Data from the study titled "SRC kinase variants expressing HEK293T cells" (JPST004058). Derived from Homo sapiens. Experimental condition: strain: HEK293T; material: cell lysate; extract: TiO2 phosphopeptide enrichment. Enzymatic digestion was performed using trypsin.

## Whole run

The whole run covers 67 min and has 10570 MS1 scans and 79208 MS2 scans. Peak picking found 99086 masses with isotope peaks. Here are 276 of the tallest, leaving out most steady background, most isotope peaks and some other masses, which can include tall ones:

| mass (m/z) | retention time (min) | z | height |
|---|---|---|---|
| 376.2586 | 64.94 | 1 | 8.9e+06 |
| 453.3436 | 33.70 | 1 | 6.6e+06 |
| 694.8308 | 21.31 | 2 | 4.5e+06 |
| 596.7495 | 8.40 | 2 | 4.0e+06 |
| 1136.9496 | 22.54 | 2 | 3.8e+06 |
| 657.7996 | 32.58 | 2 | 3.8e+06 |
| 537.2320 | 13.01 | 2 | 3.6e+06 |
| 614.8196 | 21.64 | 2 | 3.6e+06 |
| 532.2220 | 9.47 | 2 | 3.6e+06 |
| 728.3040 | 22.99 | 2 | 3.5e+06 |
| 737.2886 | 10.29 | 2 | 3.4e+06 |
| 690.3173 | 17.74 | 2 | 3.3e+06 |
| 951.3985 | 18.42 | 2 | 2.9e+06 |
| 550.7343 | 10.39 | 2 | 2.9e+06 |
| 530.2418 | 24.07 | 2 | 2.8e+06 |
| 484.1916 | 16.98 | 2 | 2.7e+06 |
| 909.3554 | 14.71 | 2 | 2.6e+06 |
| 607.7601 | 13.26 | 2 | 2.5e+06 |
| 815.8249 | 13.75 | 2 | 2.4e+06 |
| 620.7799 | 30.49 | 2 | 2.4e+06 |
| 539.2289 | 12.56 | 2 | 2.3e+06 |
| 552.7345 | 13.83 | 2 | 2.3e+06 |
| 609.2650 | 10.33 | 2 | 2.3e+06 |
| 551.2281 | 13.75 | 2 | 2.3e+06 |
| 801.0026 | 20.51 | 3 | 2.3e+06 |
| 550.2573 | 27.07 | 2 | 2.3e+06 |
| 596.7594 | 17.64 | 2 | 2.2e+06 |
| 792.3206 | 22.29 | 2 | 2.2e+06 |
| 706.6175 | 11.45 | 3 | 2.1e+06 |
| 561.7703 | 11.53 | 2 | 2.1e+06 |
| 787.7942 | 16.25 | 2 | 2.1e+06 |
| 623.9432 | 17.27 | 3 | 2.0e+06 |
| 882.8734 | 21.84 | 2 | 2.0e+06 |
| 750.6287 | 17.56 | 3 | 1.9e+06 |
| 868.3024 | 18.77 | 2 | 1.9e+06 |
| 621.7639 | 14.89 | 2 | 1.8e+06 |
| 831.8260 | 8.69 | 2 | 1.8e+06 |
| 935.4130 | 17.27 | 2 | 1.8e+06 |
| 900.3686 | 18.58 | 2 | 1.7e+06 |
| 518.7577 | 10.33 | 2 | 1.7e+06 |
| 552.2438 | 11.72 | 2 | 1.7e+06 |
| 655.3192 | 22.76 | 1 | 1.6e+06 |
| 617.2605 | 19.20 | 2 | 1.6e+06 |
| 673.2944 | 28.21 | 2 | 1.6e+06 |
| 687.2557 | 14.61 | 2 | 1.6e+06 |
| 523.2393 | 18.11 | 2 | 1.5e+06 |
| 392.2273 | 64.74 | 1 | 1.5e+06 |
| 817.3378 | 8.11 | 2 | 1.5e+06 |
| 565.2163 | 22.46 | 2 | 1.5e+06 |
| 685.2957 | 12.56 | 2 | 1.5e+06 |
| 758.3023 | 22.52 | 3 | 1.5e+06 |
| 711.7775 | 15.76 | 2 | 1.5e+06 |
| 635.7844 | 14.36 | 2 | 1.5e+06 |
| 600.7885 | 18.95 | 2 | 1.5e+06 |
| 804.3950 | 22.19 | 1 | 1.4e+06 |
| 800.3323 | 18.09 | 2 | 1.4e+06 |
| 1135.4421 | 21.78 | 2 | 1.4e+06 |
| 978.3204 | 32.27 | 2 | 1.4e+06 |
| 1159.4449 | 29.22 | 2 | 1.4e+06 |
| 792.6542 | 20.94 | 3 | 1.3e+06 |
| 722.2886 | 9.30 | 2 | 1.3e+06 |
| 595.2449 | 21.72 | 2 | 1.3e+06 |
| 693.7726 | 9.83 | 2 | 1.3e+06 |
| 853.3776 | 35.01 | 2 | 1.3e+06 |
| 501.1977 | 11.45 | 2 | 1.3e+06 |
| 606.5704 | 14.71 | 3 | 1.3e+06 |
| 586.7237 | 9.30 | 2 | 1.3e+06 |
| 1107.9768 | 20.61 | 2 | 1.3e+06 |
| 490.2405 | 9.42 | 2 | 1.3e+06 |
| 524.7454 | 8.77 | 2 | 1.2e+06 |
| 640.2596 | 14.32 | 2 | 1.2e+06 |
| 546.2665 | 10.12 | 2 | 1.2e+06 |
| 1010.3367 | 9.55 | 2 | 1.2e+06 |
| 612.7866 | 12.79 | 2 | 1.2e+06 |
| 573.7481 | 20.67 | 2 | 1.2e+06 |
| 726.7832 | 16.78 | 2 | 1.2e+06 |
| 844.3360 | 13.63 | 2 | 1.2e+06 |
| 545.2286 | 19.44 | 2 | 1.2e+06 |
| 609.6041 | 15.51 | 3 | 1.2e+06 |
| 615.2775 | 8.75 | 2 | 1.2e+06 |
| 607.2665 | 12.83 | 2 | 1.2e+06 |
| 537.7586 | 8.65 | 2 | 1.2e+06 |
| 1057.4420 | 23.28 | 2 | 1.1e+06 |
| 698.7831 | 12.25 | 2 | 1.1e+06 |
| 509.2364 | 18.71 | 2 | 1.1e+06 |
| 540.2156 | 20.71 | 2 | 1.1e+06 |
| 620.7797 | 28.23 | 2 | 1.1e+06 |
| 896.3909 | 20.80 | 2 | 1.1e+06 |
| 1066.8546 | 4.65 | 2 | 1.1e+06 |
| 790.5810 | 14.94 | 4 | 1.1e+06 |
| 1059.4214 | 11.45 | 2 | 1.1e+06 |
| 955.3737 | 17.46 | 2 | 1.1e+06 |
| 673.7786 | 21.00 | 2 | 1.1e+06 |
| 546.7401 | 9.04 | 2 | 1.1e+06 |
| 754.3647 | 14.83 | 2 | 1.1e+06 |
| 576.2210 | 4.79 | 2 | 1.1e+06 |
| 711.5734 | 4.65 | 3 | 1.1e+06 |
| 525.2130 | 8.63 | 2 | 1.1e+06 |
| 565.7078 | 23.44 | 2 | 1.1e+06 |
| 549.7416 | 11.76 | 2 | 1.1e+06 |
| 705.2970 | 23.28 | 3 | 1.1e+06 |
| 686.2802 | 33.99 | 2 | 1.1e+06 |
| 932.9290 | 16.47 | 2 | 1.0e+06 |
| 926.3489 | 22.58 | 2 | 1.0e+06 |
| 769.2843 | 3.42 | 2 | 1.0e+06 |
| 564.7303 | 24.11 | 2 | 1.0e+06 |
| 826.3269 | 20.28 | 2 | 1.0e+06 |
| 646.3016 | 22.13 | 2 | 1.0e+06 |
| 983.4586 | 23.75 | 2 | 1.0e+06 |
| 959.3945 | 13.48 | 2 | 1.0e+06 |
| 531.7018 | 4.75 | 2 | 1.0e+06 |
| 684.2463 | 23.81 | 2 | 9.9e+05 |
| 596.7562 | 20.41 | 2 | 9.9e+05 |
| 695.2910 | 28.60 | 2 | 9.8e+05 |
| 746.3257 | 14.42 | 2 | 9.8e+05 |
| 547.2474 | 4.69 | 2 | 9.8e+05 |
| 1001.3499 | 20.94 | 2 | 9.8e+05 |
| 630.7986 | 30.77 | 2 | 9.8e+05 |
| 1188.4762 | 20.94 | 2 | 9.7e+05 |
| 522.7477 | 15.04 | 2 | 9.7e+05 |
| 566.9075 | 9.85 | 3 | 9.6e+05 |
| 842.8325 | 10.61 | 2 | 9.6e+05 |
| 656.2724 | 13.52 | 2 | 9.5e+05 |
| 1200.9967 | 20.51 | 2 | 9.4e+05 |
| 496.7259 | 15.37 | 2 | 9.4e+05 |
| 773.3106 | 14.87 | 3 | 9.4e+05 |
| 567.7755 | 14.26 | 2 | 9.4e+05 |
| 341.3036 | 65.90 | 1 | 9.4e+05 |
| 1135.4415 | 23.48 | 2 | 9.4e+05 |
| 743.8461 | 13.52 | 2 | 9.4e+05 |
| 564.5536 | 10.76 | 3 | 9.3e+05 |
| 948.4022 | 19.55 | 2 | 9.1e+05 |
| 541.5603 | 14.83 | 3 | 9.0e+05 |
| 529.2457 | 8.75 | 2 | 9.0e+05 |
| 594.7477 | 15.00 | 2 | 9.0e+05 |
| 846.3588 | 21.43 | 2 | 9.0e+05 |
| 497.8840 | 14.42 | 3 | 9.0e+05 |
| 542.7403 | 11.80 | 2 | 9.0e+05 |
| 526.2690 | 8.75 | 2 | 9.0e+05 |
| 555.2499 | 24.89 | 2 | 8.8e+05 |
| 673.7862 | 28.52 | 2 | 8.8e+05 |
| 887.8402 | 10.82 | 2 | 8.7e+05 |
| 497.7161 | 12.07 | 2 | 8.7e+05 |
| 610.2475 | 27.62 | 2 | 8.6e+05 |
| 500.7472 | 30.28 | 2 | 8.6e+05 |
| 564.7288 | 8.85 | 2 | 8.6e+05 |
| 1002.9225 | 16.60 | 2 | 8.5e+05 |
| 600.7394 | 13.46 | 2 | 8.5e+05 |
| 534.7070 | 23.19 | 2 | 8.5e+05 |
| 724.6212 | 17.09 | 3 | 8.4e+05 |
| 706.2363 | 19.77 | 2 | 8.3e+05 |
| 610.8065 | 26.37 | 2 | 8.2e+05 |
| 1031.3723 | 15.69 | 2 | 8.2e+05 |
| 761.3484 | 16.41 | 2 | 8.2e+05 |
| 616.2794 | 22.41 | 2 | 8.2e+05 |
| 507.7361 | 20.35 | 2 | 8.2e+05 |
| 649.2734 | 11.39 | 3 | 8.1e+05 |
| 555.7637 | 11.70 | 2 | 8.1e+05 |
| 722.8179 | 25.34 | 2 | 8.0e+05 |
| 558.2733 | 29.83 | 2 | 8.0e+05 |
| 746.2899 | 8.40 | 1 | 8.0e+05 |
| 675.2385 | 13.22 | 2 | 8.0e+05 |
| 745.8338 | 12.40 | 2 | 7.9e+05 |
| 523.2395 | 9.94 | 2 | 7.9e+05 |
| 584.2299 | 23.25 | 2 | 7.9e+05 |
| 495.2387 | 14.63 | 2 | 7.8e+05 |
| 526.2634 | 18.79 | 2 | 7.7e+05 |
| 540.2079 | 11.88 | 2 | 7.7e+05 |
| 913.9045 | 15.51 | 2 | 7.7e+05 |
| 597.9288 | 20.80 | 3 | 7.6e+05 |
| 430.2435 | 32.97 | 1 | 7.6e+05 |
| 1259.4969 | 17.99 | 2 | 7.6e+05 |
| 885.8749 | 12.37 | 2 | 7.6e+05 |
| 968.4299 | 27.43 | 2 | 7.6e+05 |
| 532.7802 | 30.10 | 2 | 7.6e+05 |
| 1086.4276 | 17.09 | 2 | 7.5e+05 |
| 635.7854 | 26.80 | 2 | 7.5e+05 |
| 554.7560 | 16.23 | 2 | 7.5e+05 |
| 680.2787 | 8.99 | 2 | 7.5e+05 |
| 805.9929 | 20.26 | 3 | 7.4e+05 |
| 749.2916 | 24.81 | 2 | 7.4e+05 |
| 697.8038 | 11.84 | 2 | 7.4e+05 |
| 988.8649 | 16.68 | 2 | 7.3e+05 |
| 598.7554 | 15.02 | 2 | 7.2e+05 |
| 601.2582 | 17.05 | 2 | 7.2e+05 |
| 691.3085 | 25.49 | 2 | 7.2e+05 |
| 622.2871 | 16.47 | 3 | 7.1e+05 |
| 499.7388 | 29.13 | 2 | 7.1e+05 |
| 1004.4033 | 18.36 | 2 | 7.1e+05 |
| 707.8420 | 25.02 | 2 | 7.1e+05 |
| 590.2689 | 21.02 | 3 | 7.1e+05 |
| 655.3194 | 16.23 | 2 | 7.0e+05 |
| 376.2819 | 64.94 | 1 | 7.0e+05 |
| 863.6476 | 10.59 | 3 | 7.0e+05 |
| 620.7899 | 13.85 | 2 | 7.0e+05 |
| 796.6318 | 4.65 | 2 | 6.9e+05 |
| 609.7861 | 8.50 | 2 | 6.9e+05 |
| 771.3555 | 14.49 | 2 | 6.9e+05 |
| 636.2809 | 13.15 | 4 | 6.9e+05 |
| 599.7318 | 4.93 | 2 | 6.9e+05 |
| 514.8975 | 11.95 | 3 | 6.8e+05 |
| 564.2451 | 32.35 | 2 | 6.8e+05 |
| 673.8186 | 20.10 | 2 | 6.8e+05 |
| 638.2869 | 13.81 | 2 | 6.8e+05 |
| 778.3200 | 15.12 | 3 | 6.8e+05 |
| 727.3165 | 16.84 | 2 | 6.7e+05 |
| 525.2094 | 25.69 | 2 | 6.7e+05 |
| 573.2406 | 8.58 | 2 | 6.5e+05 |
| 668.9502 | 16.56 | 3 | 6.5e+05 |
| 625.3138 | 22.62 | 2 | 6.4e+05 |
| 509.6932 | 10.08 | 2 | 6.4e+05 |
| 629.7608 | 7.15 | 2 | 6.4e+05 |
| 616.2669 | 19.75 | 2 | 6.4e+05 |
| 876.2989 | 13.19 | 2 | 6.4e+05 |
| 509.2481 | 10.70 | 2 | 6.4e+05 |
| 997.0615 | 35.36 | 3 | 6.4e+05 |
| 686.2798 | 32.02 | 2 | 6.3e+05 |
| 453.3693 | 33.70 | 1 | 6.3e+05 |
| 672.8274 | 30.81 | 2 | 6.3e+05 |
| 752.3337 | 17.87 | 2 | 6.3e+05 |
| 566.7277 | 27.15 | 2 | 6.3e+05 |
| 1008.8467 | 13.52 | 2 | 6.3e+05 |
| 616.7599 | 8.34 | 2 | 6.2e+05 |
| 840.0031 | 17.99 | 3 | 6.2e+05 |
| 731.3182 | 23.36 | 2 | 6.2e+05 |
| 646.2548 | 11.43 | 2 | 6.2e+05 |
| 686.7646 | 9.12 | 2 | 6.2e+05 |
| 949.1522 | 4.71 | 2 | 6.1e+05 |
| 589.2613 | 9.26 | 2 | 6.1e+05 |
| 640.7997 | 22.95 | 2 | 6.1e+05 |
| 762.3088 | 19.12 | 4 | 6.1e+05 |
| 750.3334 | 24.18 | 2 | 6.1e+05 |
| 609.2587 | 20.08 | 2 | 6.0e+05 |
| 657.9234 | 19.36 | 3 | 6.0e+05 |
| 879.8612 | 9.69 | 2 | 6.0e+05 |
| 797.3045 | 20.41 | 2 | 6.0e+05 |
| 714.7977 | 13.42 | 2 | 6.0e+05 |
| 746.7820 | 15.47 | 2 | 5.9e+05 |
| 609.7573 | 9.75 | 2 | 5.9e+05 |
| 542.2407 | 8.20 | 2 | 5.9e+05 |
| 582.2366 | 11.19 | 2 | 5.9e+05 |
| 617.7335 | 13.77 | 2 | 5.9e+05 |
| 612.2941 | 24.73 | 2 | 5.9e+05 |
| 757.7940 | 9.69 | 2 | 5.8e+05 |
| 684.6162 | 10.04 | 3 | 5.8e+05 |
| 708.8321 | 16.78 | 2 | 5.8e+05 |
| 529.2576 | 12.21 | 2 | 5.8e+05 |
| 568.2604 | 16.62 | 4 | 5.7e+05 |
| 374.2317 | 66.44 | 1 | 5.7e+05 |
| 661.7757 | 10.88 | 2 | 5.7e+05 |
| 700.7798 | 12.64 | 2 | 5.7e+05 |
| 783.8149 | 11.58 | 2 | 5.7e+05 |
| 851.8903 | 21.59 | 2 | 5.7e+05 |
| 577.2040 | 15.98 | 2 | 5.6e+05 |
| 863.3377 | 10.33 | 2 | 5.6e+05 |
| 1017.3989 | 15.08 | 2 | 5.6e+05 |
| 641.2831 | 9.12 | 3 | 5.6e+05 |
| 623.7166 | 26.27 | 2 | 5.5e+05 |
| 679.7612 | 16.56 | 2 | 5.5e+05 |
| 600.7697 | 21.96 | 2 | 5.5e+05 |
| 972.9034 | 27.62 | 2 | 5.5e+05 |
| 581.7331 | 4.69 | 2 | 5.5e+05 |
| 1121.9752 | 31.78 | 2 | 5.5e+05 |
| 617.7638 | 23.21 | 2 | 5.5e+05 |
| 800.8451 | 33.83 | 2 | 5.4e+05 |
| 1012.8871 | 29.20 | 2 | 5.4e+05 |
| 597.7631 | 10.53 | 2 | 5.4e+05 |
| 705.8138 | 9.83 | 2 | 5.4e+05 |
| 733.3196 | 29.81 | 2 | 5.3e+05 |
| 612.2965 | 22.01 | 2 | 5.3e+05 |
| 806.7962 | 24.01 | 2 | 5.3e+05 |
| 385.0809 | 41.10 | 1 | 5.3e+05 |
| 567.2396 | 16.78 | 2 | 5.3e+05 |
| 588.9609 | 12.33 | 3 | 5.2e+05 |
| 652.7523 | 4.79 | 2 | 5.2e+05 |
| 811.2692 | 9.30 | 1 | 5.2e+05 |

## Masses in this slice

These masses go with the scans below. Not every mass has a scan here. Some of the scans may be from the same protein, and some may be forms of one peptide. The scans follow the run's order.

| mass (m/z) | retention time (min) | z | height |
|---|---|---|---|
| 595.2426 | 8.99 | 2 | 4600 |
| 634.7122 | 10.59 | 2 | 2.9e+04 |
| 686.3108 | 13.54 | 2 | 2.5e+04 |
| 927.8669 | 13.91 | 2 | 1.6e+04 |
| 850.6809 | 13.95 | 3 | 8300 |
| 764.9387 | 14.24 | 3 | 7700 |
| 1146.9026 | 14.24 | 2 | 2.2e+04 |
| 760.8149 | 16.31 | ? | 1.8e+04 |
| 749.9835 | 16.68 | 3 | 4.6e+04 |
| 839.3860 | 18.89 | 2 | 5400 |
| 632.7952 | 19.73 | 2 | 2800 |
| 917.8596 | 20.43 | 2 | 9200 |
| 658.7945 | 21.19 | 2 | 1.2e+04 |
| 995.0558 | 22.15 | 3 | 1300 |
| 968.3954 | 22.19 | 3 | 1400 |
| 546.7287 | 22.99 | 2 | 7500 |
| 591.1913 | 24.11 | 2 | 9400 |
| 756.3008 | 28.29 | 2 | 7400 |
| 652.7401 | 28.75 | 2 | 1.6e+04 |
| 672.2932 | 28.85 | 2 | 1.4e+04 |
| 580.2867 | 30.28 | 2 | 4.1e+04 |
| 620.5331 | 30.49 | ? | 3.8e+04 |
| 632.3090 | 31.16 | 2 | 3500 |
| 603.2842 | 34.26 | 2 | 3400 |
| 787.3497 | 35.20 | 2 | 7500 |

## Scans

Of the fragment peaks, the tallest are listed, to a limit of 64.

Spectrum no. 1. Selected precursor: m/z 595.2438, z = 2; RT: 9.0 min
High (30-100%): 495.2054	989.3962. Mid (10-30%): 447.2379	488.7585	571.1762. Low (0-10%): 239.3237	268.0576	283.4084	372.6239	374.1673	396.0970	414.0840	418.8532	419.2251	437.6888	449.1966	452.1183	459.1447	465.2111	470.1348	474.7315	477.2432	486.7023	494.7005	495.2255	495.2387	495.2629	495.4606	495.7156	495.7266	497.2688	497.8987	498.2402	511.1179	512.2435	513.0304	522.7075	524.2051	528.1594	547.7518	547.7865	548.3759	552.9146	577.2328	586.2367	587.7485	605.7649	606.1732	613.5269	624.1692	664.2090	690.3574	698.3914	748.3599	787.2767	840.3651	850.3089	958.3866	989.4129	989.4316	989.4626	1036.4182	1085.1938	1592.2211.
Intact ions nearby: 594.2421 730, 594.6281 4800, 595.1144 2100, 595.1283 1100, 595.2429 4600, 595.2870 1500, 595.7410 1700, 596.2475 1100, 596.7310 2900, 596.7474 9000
Peptide: AEPY(ph)ETSQGK, probability 0.60
Source protein: Serine/threonine-protein kinase tousled-like 2 (TLK2, Q86UE8), if the peptide is right
Identified fragments: 374.17 TSQG internal | 419.23 y4 | 452.12 EPY(ph)-H2O internal | 470.13 EPY(ph) internal | 495.21 y8++ | 571.18 PY(ph)ET internal | 586.24 p-H2O++ | 989.40 y8

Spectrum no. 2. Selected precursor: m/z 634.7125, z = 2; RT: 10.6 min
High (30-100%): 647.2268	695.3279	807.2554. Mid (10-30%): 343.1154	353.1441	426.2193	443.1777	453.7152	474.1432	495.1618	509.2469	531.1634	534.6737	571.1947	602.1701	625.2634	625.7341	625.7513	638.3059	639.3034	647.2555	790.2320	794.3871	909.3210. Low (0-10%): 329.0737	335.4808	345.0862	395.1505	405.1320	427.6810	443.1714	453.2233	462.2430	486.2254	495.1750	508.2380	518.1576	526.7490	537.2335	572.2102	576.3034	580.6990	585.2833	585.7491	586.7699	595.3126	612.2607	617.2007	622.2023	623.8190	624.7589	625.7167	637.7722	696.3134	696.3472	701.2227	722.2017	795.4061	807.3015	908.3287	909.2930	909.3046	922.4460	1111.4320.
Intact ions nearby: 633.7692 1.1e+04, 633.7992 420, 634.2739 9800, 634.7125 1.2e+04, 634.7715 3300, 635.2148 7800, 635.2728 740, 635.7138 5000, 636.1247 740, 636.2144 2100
Peptide: EAC(cam)TC(cam)PY(ph)C(cam)K, probability 0.90
Source protein: Transcription factor Sp1 (SP1, P08047)
Identified fragments: 534.67 y7++ | 602.17 TC(cam)PY(ph) internal | 622.20 b5 | 625.72 p-H2O++ | 647.23 y4 | 790.23 y5-NH3 | 807.26 y5

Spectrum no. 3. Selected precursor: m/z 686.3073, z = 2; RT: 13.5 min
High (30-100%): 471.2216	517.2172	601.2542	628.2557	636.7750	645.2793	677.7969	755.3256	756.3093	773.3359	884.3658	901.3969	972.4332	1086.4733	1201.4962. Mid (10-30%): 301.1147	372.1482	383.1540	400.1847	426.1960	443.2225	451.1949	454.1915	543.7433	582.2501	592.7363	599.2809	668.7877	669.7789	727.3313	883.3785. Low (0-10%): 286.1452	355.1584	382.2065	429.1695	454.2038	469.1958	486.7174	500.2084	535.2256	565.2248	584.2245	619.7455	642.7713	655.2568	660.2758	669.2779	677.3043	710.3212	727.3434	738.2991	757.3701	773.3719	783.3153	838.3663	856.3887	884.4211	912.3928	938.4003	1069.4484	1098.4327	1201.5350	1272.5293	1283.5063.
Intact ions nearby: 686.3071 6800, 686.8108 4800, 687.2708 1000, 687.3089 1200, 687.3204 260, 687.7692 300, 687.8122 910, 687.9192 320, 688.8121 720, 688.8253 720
Peptide: VADNAQQQY(ph)VR, probability 0.99
Source protein: ATP-dependent RNA helicase DDX54 (DDX54, Q8TDD1)
Identified fragments: 286.15 b3 | 301.11 ADN internal | 383.15 b4-NH3 | 400.18 b4 | 451.19 y6++ | 454.19 b5-NH3 | 471.22 b5 | 486.72 y7++ | 517.22 y3 | 535.23 y8-NH3++ | 543.74 y8++ | 582.25 b6-NH3 | 592.74 y9-NH3++ | 599.28 b6 | 601.25 y9++ | 628.26 y4-NH3 | 636.78 y10++ | 645.28 y4 | 677.30 p-H2O++ | 677.80 p-NH3++ | 710.32 b7-NH3 | 727.33 b7 | 756.31 y5-NH3 | 773.34 y5 | 838.37 b8-NH3 | 884.37 y6-NH3 | 901.40 y6 | 972.43 y7 | 1069.45 y8-NH3 | 1086.47 y8 | 1098.43 b9 | 1201.50 y9 | 1272.53 y10

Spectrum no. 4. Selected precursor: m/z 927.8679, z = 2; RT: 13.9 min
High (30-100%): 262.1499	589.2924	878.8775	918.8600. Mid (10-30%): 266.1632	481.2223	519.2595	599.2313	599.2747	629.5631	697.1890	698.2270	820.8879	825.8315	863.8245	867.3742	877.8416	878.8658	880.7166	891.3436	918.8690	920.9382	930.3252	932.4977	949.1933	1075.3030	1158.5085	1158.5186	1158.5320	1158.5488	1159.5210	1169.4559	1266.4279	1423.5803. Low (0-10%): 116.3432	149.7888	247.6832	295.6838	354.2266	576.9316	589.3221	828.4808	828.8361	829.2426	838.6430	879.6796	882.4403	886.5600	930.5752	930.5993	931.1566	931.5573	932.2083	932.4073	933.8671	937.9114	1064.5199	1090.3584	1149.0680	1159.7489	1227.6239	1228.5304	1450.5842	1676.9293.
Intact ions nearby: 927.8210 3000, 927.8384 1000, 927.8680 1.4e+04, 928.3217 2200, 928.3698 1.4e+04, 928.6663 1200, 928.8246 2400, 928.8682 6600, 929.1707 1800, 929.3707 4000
Peptide: none found

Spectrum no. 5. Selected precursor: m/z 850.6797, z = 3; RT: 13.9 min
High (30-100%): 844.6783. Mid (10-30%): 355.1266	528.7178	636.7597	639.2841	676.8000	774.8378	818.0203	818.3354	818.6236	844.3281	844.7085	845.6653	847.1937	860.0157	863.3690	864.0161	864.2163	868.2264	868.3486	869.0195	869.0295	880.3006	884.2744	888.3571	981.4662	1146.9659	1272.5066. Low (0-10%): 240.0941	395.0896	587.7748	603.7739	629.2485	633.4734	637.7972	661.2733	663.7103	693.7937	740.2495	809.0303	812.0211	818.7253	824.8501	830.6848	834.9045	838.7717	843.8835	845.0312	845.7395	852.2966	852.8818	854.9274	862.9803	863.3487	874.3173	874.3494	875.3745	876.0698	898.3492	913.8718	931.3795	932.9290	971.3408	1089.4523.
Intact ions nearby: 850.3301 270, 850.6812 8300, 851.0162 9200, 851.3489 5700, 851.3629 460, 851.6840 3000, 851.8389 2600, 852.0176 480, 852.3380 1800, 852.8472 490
Peptide: EQDSEVSEDTKS(ph)EEKETEENK, probability 0.25 / EQDSEVSEDTKSEEKET(ph)EENK, probability 0.20 / EQDSEVSEDT(ph)KSEEKETEENK, probability 0.05 / EQDSEVS(ph)EDTKSEEKETEENK, probability 0.05
The fragments leave the site open.
Source protein: SWI/SNF complex subunit SMARCC1 (SMARCC1, Q92922), if the peptide is right
Identified fragments for the first candidate: 240.09 b2-H2O | 355.13 b3-H2O | 818.02 p-H3PO4+++ | 844.68 p-H2O+++ | 888.36 y14++ | 1089.45 y18++ | 1146.97 y19++

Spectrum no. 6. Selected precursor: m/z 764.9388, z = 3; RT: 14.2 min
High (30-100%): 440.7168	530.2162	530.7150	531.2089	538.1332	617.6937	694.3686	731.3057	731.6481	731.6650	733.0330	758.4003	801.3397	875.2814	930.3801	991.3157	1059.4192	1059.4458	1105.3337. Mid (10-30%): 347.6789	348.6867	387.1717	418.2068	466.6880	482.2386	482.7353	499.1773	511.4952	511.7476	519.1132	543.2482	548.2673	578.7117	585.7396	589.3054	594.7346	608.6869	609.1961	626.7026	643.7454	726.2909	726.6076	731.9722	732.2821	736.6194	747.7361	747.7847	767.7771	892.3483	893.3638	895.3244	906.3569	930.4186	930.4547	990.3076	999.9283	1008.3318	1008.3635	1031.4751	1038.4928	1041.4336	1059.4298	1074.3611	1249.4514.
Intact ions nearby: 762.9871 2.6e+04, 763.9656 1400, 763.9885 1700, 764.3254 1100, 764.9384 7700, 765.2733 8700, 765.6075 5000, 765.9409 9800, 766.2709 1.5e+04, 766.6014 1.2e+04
Peptide: RGAEEEEEEEDDDS(ph)GEEMK, probability 0.90
Source protein: Dematin (DMTN, Q08495)
Identified fragments: 530.22 b9++ | 543.25 b5 | 594.73 b10++ | 608.69 y10-H2O++ | 617.69 y10++ | 732.28 p-H3PO4+++ | 801.34 b7 | 875.28 y7 | 930.38 b8 | 990.31 y8 | 1008.33 b17++ | 1059.42 b9 | 1105.33 y9

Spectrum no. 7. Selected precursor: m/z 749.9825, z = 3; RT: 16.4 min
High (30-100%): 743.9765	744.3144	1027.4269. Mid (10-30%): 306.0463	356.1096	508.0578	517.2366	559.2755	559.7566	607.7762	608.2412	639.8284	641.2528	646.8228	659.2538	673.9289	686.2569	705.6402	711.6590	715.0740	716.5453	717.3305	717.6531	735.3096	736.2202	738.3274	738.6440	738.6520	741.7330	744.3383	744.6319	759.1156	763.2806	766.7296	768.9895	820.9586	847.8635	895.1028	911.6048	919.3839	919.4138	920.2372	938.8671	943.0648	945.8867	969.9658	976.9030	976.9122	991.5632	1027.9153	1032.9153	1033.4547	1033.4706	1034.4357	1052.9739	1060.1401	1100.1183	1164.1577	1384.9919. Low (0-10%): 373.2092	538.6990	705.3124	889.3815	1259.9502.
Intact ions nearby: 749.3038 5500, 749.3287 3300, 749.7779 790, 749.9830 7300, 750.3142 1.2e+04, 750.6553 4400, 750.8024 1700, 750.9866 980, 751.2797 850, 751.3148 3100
Peptide: GHTDTEGRPPS(ph)PPPTST(ph)PEK, probability 0.50 / GHTDTEGRPPS(ph)PPPTS(ph)TPEK, probability 0.20 / GHTDTEGRPPS(ph)PPPT(ph)STPEK, probability 0.10
The fragments leave the site open.
Source protein: Heat shock factor protein 1 (HSF1, Q00613)
Identified fragments for the first candidate: 373.21 y3 | 517.24 y9++ | 607.78 b12-H3PO4++ | 608.24 b11++ | 641.25 b6 | 717.33 p-H3PO4+++ | 743.98 p-H2O+++ | 744.31 p-NH3+++ | 847.86 b16++ | 889.38 b17-H3PO4++ | 919.38 y16++ | 976.90 y17++ | 1027.43 y18++ | 1033.45 y9

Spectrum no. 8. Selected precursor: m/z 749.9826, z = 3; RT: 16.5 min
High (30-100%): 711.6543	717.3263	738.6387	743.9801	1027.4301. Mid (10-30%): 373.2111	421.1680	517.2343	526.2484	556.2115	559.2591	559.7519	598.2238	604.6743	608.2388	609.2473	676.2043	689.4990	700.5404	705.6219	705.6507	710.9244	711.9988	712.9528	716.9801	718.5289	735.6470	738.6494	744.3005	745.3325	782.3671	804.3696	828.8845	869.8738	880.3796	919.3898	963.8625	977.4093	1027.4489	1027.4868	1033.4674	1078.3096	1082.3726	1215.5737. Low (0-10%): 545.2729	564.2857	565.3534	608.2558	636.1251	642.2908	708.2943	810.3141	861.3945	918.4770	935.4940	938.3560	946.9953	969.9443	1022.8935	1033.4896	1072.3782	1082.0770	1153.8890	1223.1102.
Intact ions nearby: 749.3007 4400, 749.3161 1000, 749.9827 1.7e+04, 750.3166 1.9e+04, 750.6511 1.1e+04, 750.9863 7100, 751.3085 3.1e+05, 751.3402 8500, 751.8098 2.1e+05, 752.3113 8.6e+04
Peptide: GHTDTEGRPPS(ph)PPPTST(ph)PEK, probability 0.25 / GHTDTEGRPPS(ph)PPPTS(ph)TPEK, probability 0.10 / GHTDTEGRPPS(ph)PPPT(ph)STPEK, probability 0.10 / GHTDT(ph)EGRPPSPPPTST(ph)PEK, probability 0.05
The fragments leave the site open.
Source protein: Heat shock factor protein 1 (HSF1, Q00613), if the peptide is right
Identified fragments for the first candidate: 373.21 y3 | 517.23 y9++ | 559.26 b11-H3PO4++ | 608.24 b11++ | 717.33 p-H3PO4+++ | 743.98 p-H2O+++ | 744.30 p-NH3+++ | 919.39 y16++ | 935.49 y9-H3PO4 | 938.36 b17++ | 1027.43 y18++ | 1033.47 y9

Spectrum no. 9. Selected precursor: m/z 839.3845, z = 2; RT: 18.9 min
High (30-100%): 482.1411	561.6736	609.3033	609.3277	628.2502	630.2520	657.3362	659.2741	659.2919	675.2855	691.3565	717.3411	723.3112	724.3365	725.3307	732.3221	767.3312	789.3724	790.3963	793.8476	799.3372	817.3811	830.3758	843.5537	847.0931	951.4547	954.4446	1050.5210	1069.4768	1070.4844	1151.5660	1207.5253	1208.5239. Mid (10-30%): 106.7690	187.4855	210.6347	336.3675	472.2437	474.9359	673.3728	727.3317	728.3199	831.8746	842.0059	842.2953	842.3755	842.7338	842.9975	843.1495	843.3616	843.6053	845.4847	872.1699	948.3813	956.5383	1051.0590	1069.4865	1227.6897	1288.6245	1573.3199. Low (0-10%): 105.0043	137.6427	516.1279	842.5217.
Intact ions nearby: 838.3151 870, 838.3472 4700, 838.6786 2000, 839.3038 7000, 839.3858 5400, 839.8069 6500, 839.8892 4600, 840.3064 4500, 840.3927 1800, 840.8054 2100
Peptide: TLEQHDNIVTHY(ph)K, probability 0.99
Source protein: General vesicular transport factor p115 (USO1, O60763)
Identified fragments: 472.24 b4 | 482.14 THY(ph) internal | 609.30 b5 | 628.25 y4 | 659.29 y10-NH3++ | 723.31 y11-H2O++ | 724.34 b6 | 727.33 y5 | 732.32 y11++ | 790.40 p-H3PO4++ | 830.38 p-H2O++ | 951.45 b8 | 954.44 y7 | 1050.52 b9 | 1069.48 y8 | 1070.48 y8 isotope | 1151.57 b10 | 1288.62 b11

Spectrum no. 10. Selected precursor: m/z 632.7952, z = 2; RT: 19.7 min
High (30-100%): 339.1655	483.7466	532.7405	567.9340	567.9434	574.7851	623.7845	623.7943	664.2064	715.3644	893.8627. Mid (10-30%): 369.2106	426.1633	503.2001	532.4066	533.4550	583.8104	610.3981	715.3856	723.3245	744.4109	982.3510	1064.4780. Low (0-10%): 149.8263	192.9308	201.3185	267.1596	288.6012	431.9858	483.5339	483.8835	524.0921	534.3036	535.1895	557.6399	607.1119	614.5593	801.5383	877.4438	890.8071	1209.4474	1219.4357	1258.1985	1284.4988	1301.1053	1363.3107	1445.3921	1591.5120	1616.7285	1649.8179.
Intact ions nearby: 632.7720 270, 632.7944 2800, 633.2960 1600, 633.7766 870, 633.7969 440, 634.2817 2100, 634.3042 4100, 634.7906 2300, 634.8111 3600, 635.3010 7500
Peptide: unknown

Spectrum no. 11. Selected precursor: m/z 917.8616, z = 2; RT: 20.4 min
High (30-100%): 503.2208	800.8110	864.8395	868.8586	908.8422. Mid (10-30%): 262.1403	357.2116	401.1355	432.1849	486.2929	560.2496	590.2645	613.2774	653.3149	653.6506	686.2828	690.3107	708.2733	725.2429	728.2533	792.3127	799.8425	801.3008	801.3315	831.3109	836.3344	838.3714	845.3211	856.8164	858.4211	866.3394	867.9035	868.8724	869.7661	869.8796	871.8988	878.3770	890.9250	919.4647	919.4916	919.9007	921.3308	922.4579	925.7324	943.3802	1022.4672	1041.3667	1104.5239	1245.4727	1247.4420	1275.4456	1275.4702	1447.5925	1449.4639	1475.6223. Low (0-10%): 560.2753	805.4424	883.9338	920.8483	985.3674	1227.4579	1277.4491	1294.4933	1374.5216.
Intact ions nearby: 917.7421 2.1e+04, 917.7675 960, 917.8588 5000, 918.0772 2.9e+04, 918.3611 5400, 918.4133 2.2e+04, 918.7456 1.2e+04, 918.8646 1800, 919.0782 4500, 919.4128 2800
Peptide: YAPEEGNRY(ph)DGIY(ph)K, probability 0.90
Source protein: E3 ubiquitin-protein ligase UHRF2 (UHRF2, Q96PU4)
Identified fragments: 560.25 y4 | 800.81 y12++ | 836.33 y13++ | 868.87 p-H3PO4++ | 1227.46 y9-H2O | 1245.47 y9 | 1275.47 b10 | 1374.52 y10

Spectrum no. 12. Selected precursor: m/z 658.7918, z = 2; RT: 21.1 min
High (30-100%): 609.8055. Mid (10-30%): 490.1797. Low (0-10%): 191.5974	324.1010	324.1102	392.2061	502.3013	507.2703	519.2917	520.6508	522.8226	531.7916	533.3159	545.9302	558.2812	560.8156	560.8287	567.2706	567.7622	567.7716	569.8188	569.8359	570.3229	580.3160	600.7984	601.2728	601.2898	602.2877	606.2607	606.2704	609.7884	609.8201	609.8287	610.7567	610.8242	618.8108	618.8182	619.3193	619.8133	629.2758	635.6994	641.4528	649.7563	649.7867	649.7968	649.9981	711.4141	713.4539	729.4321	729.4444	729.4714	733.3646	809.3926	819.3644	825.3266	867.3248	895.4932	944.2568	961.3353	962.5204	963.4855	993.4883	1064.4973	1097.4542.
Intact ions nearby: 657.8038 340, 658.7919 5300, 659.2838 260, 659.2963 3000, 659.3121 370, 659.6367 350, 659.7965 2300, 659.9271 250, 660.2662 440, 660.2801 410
Peptide: RS(ph)PS(ph)PLGTSVR, probability 0.75 / RS(ph)PSPLGTS(ph)VR, probability 0.10
The fragments leave the site open.
Source protein: Pleckstrin homology-like domain family B member 2 (PHLDB2, Q86SQ0)
Identified fragments for the first candidate: 324.11 b2 | 490.18 b4-H3PO4 | 519.29 y5 | 609.81 p-H3PO4++ | 649.79 p-H2O++ | 711.41 y7-H2O | 729.43 y7 | 895.49 y9-H3PO4 | 993.49 y9

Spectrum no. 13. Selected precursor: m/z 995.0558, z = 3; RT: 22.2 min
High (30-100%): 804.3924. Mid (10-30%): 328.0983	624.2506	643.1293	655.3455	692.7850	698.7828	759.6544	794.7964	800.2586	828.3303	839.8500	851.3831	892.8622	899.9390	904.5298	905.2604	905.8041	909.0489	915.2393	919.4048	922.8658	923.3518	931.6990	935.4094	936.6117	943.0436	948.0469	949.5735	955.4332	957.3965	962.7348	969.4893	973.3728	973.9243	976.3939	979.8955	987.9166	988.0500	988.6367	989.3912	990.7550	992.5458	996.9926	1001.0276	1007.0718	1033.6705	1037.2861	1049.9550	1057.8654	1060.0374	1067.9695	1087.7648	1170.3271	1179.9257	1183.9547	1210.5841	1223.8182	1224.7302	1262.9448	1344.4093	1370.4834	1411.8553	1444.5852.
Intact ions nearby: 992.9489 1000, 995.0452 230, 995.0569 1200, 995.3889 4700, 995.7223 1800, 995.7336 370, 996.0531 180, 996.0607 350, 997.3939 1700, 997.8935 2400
Peptide: MEIDESNAGSSKEEAGETS(ph)PADES(ph)GAPK, probability 0.20 / MEIDESNAGSSKEEAGET(ph)S(ph)PADESGAPK, probability 0.10 / MEIDES(ph)NAGSSKEEAGETS(ph)PADESGAPK, probability 0.05
The fragments leave the site open.
Source protein: Zinc fingers and homeoboxes protein 1 (ZHX1, Q9UKY1), if the peptide is right
Identified fragments for the first candidate: 922.87 y17-H2O++ | 923.35 y17-NH3++ | 989.39 p-NH3+++ | 1370.48 b26++

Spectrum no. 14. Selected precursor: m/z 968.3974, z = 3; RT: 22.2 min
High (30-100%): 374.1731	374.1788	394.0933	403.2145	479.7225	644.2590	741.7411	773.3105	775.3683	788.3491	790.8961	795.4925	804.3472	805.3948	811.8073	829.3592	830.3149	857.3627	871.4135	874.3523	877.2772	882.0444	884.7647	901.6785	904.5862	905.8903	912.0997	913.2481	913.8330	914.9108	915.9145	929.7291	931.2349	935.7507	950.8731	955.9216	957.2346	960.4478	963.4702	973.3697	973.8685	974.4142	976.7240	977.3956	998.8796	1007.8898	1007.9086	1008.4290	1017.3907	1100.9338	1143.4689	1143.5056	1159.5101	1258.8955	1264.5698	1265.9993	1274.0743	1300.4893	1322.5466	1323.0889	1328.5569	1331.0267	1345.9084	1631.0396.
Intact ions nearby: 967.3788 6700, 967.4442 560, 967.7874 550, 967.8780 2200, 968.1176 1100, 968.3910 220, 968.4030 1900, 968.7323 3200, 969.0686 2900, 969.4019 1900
Peptide: MEIDESNAGSSKEEAGETS(ph)PADESGAPK, probability 0.45 / MEIDESNAGSSKEEAGET(ph)SPADESGAPK, probability 0.05
The fragments leave the site open.
Source protein: Zinc fingers and homeoboxes protein 1 (ZHX1, Q9UKY1), if the peptide is right
Identified fragments for the first candidate: 374.17 b3 | 871.41 y9 | 874.35 b17-NH3++ | 935.75 p-H3PO4+++ | 1007.89 b19-H2O++ | 1017.39 b10-NH3 | 1100.93 b21++ | 1143.47 y23++

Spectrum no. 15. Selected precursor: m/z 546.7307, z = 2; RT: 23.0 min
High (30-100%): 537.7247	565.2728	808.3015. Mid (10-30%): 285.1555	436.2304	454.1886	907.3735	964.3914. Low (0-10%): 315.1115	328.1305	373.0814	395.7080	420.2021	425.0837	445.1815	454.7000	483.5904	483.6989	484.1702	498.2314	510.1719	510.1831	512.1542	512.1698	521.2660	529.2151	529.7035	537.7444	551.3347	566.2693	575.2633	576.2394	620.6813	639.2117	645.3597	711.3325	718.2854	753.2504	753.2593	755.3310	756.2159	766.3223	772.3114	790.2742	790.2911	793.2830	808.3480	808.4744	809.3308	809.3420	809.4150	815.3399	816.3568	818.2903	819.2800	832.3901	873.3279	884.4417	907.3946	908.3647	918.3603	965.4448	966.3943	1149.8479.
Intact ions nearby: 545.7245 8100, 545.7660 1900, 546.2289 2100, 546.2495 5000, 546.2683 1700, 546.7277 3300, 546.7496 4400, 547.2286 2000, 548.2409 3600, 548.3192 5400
Peptide: QGVY(ph)ENFR, probability 0.99
Source protein: Rho guanine nucleotide exchange factor TIAM1 (TIAM1, Q13009)
Identified fragments: 285.16 b3 | 373.08 Y(ph)E internal | 436.23 y3 | 445.18 y6-H2O++ | 454.19 y6++ | 510.17 b4-H2O | 537.72 p-H2O++ | 565.27 y4 | 639.21 b5-H2O | 753.26 b6-H2O | 790.29 y5-H2O | 808.30 y5 | 907.37 y6 | 964.39 y7

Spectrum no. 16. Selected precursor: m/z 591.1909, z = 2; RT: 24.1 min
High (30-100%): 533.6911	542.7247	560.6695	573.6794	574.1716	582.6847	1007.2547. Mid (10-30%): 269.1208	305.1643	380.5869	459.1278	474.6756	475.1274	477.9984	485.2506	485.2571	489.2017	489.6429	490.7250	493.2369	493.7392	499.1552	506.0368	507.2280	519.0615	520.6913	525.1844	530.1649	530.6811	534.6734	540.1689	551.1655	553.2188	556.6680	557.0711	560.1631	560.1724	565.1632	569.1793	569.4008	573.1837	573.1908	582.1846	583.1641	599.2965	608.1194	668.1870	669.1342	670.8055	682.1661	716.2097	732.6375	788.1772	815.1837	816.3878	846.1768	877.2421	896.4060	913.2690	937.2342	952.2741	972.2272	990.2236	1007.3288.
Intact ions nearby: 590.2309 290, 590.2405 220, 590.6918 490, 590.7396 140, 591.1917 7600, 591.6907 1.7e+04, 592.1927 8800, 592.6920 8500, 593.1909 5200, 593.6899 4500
Peptide: unknown

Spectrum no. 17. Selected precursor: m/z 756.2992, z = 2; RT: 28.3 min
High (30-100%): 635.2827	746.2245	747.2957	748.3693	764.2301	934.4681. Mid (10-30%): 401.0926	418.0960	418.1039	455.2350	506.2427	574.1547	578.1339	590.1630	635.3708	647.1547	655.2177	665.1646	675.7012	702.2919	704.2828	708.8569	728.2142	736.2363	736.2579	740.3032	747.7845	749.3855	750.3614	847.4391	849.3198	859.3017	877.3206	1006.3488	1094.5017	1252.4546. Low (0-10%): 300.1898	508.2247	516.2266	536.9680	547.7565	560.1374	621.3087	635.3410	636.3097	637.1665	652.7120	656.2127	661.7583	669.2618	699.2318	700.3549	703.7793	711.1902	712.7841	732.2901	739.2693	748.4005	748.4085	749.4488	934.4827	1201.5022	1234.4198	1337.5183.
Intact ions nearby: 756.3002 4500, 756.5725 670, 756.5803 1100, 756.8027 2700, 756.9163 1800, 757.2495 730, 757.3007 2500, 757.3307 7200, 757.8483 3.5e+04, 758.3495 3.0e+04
Peptide: SSY(ph)C(cam)SVIENMNK, probability 0.99
Source protein: Ankycorbin (RAI14, Q9P0K7)
Identified fragments: 418.10 b3 | 506.24 y4 | 547.76 y9++ | 578.13 b4 | 635.28 y5 | 637.17 a5 | 647.15 b5-H2O | 665.16 b5 | 669.26 y10++ | 703.78 y11-H2O++ | 704.28 y11-NH3++ | 712.78 y11++ | 736.24 a6 | 746.22 b6-H2O | 747.30 p-H2O++ | 747.78 p-NH3++ | 748.37 y6 | 764.23 b6 | 847.44 y7 | 849.32 a7 | 859.30 b7-H2O | 877.32 b7 | 934.47 y8 | 1006.35 b8 | 1094.50 y9 | 1234.42 b10-NH3 | 1337.52 y10

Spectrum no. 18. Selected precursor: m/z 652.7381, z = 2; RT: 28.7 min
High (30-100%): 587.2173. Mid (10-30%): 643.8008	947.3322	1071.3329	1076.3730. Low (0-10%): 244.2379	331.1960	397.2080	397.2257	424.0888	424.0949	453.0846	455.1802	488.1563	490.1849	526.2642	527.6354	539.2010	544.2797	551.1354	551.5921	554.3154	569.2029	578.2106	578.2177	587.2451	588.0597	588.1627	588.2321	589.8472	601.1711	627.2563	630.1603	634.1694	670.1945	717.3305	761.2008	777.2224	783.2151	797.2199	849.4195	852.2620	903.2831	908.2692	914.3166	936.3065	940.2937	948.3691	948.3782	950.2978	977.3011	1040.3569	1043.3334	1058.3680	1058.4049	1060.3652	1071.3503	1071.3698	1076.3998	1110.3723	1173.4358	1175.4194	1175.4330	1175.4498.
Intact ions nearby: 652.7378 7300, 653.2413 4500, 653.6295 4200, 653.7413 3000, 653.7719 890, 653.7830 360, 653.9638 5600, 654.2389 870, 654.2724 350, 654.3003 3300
Peptide: MPEC(cam)Y(ph)FYSK, probability 0.99
Source protein: Cleavage and polyadenylation specificity factor subunit 4 (CPSF4, O95639) (or a close relative)
Identified fragments: 397.21 y3 | 526.26 y4-H2O | 544.28 y4 | 551.14 C(cam)Y(ph)F internal | 578.22 y8-H2O++ | 587.22 y8++ | 630.16 PEC(cam)Y(ph) internal | 761.20 b5 | 908.27 b6 | 940.29 PEC(cam)Y(ph)FY internal | 947.33 y6 | 1043.33 a7 | 1058.37 y7-H2O | 1071.33 b7 | 1076.37 y7 | 1173.44 y8

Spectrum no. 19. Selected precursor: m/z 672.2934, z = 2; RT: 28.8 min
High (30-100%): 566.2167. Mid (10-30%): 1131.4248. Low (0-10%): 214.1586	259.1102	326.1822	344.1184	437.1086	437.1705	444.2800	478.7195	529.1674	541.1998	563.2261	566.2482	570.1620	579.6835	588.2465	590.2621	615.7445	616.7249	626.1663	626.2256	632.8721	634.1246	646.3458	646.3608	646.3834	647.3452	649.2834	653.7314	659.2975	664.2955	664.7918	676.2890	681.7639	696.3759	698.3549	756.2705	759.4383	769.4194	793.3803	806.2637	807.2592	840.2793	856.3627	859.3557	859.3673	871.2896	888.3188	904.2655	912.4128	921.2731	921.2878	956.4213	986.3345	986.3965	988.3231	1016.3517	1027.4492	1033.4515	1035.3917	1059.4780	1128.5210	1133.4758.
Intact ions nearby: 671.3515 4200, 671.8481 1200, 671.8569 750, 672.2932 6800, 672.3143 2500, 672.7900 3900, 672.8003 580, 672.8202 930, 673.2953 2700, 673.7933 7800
Peptide: LVPLDY(ph)GEDDK, probability 0.99
Source protein: RNA-binding protein 25 (RBM25, P49756)
Identified fragments: 529.17 LDY(ph)G internal | 563.23 y5 | 566.22 y9++ | 615.74 y10++ | 626.23 PLDY(ph)G internal | 806.26 y6 | 904.27 y7-NH3 | 921.29 y7 | 1016.35 y8-H2O | 1131.42 y9

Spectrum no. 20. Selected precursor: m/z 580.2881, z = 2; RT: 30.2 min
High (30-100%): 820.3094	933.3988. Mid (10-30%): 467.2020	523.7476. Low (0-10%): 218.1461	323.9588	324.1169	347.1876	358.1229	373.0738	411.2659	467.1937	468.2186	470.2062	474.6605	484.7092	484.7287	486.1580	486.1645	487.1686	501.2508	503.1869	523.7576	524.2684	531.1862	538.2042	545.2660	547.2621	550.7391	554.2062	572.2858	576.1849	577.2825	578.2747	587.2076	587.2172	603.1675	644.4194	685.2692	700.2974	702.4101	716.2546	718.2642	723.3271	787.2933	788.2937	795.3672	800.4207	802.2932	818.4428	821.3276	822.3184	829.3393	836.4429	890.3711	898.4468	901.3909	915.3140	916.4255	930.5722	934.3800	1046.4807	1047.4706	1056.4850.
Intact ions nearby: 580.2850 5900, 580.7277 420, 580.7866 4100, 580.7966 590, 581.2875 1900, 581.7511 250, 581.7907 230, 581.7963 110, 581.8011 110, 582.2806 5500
Peptide: LLIY(ph)ETEAK, probability 0.99
Source protein: RNA-binding protein 25 (RBM25, P49756)
Identified fragments: 218.15 y2 | 347.19 y3 | 467.20 y7++ | 470.21 LIY(ph) internal | 486.16 IY(ph)E internal | 523.75 y8++ | 577.28 y5 | 587.21 IY(ph)ET internal | 603.17 Y(ph)ETE internal | 795.37 b6-H2O | 802.29 y6-H2O | 820.31 y6 | 933.40 y7 | 1046.48 y8

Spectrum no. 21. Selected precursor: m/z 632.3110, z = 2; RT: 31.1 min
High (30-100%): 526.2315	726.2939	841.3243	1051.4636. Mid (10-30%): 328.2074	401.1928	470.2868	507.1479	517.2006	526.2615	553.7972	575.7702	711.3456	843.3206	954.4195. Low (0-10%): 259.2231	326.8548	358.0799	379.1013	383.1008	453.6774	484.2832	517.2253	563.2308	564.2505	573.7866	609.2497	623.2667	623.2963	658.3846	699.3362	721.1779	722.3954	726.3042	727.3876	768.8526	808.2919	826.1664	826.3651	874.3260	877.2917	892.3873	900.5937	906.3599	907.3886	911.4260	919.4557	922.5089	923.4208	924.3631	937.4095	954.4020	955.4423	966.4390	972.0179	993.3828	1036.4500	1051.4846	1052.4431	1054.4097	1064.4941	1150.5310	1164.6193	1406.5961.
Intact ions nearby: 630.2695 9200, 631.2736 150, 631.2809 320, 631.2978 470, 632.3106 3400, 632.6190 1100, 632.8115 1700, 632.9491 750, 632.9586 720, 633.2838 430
Compared with scan 19, this peptide measures about 79.96 Da lighter. The peaks in common include scan 19's y5. Moved by the same mass, divided by the ion's charge: that scan's y6 to 726.29, y7 to 841.32, y9 to 1051.46, y9++ to 526.23, y10++ to 575.77.
Peptide: LVPLDYGEDDK, probability 0.99
Source protein: RNA-binding protein 25 (RBM25, P49756)
Identified fragments: 517.23 y9-H2O++ | 526.23 y9++ | 563.23 y5 | 575.77 y10++ | 623.30 p-H2O++ | 726.29 y6 | 841.32 y7 | 954.40 y8 | 1051.46 y9 | 1150.53 y10

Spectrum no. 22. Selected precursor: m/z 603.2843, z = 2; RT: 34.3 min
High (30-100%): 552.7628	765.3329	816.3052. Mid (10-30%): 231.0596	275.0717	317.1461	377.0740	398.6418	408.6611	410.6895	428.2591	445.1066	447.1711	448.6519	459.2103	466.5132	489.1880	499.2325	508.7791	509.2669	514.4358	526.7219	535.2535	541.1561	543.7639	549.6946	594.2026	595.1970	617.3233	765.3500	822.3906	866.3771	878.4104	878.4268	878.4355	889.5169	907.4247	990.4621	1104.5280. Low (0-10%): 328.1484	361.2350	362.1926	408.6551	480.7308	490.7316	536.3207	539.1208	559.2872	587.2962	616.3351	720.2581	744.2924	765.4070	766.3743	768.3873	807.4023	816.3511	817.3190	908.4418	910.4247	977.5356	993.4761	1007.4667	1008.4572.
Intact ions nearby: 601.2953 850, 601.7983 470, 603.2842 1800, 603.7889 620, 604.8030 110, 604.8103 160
Peptide: TPEIYLAY(ph)R, probability 0.95
Source protein: SWI/SNF complex subunit SMARCC1 (SMARCC1, Q92922) (or a close relative)
Identified fragments: 328.15 b3 | 489.19 y3 | 543.76 y8-H2O++ | 552.76 y8++ | 616.34 PEIYL internal | 765.33 y5 | 878.41 y6 | 1007.47 y7 | 1104.53 y8

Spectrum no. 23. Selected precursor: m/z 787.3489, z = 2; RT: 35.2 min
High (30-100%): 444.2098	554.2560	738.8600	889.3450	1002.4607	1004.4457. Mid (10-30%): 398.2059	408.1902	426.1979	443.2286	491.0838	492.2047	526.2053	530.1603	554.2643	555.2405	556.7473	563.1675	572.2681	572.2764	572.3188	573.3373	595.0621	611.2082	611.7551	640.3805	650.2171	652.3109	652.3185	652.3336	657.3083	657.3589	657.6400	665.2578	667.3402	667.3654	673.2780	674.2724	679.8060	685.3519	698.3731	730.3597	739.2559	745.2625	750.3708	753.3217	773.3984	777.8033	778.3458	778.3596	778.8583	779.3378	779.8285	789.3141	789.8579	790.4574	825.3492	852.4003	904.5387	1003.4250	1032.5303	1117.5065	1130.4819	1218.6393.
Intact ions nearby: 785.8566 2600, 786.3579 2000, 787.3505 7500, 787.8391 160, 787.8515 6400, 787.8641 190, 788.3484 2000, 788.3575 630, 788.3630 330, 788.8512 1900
Peptide: ESNLQLTDFS(ph)PSR, probability 0.65 / ESNLQLTDFSPS(ph)R, probability 0.35
The fragments leave the site open.
Source protein: Actin maturation protease (ACTMAP, Q5BKX5)
Identified fragments for the first candidate: 426.20 b4-H2O | 443.23 SNLQ internal | 444.21 b4 | 526.21 y4 | 554.26 b5-H2O | 555.24 b5-NH3 | 556.75 y9-H2O++ | 572.27 b5 | 657.36 a6 | 667.34 b6-H2O | 673.28 y5 | 685.35 b6 | 778.35 p-H2O++ | 889.35 y7 | 1130.48 y9

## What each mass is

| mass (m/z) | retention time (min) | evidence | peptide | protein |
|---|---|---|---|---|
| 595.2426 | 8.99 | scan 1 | AEPY(ph)ETSQGK (uncertain) | TLK2, if the peptide is right |
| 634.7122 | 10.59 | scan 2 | EAC(cam)TC(cam)PY(ph)C(cam)K | SP1 |
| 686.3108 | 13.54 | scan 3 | VADNAQQQY(ph)VR | DDX54 |
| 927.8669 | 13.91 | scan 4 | unknown | - |
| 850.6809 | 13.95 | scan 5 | EQDSEVSEDTKS(ph)EEKETEENK (only a guess) | SMARCC1, if the peptide is right |
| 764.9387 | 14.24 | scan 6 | RGAEEEEEEEDDDS(ph)GEEMK | DMTN |
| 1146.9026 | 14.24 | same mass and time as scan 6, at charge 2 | RGAEEEEEEEDDDS(ph)GEEMK | DMTN |
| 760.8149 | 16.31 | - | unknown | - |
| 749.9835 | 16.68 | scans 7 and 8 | GHTDTEGRPPS(ph)PPPTST(ph)PEK (site uncertain) | HSF1 |
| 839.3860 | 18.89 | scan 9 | TLEQHDNIVTHY(ph)K | USO1 |
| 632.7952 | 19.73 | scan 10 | unknown | - |
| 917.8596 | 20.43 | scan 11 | YAPEEGNRY(ph)DGIY(ph)K | UHRF2 |
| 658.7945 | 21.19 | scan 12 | RS(ph)PS(ph)PLGTSVR (site uncertain) | PHLDB2 |
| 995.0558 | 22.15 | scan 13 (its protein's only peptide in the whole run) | MEIDESNAGSSKEEAGETS(ph)PADES(ph)GAPK (only a guess) | ZHX1, if the peptide is right (rests on one peptide) |
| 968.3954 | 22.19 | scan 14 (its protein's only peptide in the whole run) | MEIDESNAGSSKEEAGETS(ph)PADESGAPK (only a guess) | ZHX1, if the peptide is right (rests on one peptide) |
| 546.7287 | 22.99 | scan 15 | QGVY(ph)ENFR | TIAM1 |
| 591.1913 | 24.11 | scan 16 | unknown | - |
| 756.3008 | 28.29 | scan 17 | SSY(ph)C(cam)SVIENMNK | RAI14 |
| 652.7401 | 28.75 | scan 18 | MPEC(cam)Y(ph)FYSK | CPSF4 (or a close relative) |
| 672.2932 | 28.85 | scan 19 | LVPLDY(ph)GEDDK | RBM25 |
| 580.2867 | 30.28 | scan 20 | LLIY(ph)ETEAK | RBM25 |
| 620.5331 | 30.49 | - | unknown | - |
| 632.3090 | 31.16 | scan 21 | LVPLDYGEDDK | RBM25 |
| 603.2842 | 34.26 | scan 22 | TPEIYLAY(ph)R | SMARCC1 (or a close relative) |
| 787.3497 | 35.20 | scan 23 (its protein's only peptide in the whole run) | ESNLQLTDFS(ph)PSR (site uncertain) | ACTMAP (rests on one peptide) |

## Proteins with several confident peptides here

- Scans 19, 20 and 21: 2 peptides of RNA-binding protein 25 (RBM25, P49756). These scans cover residues 712-722 and 829-837 of its 843 residues.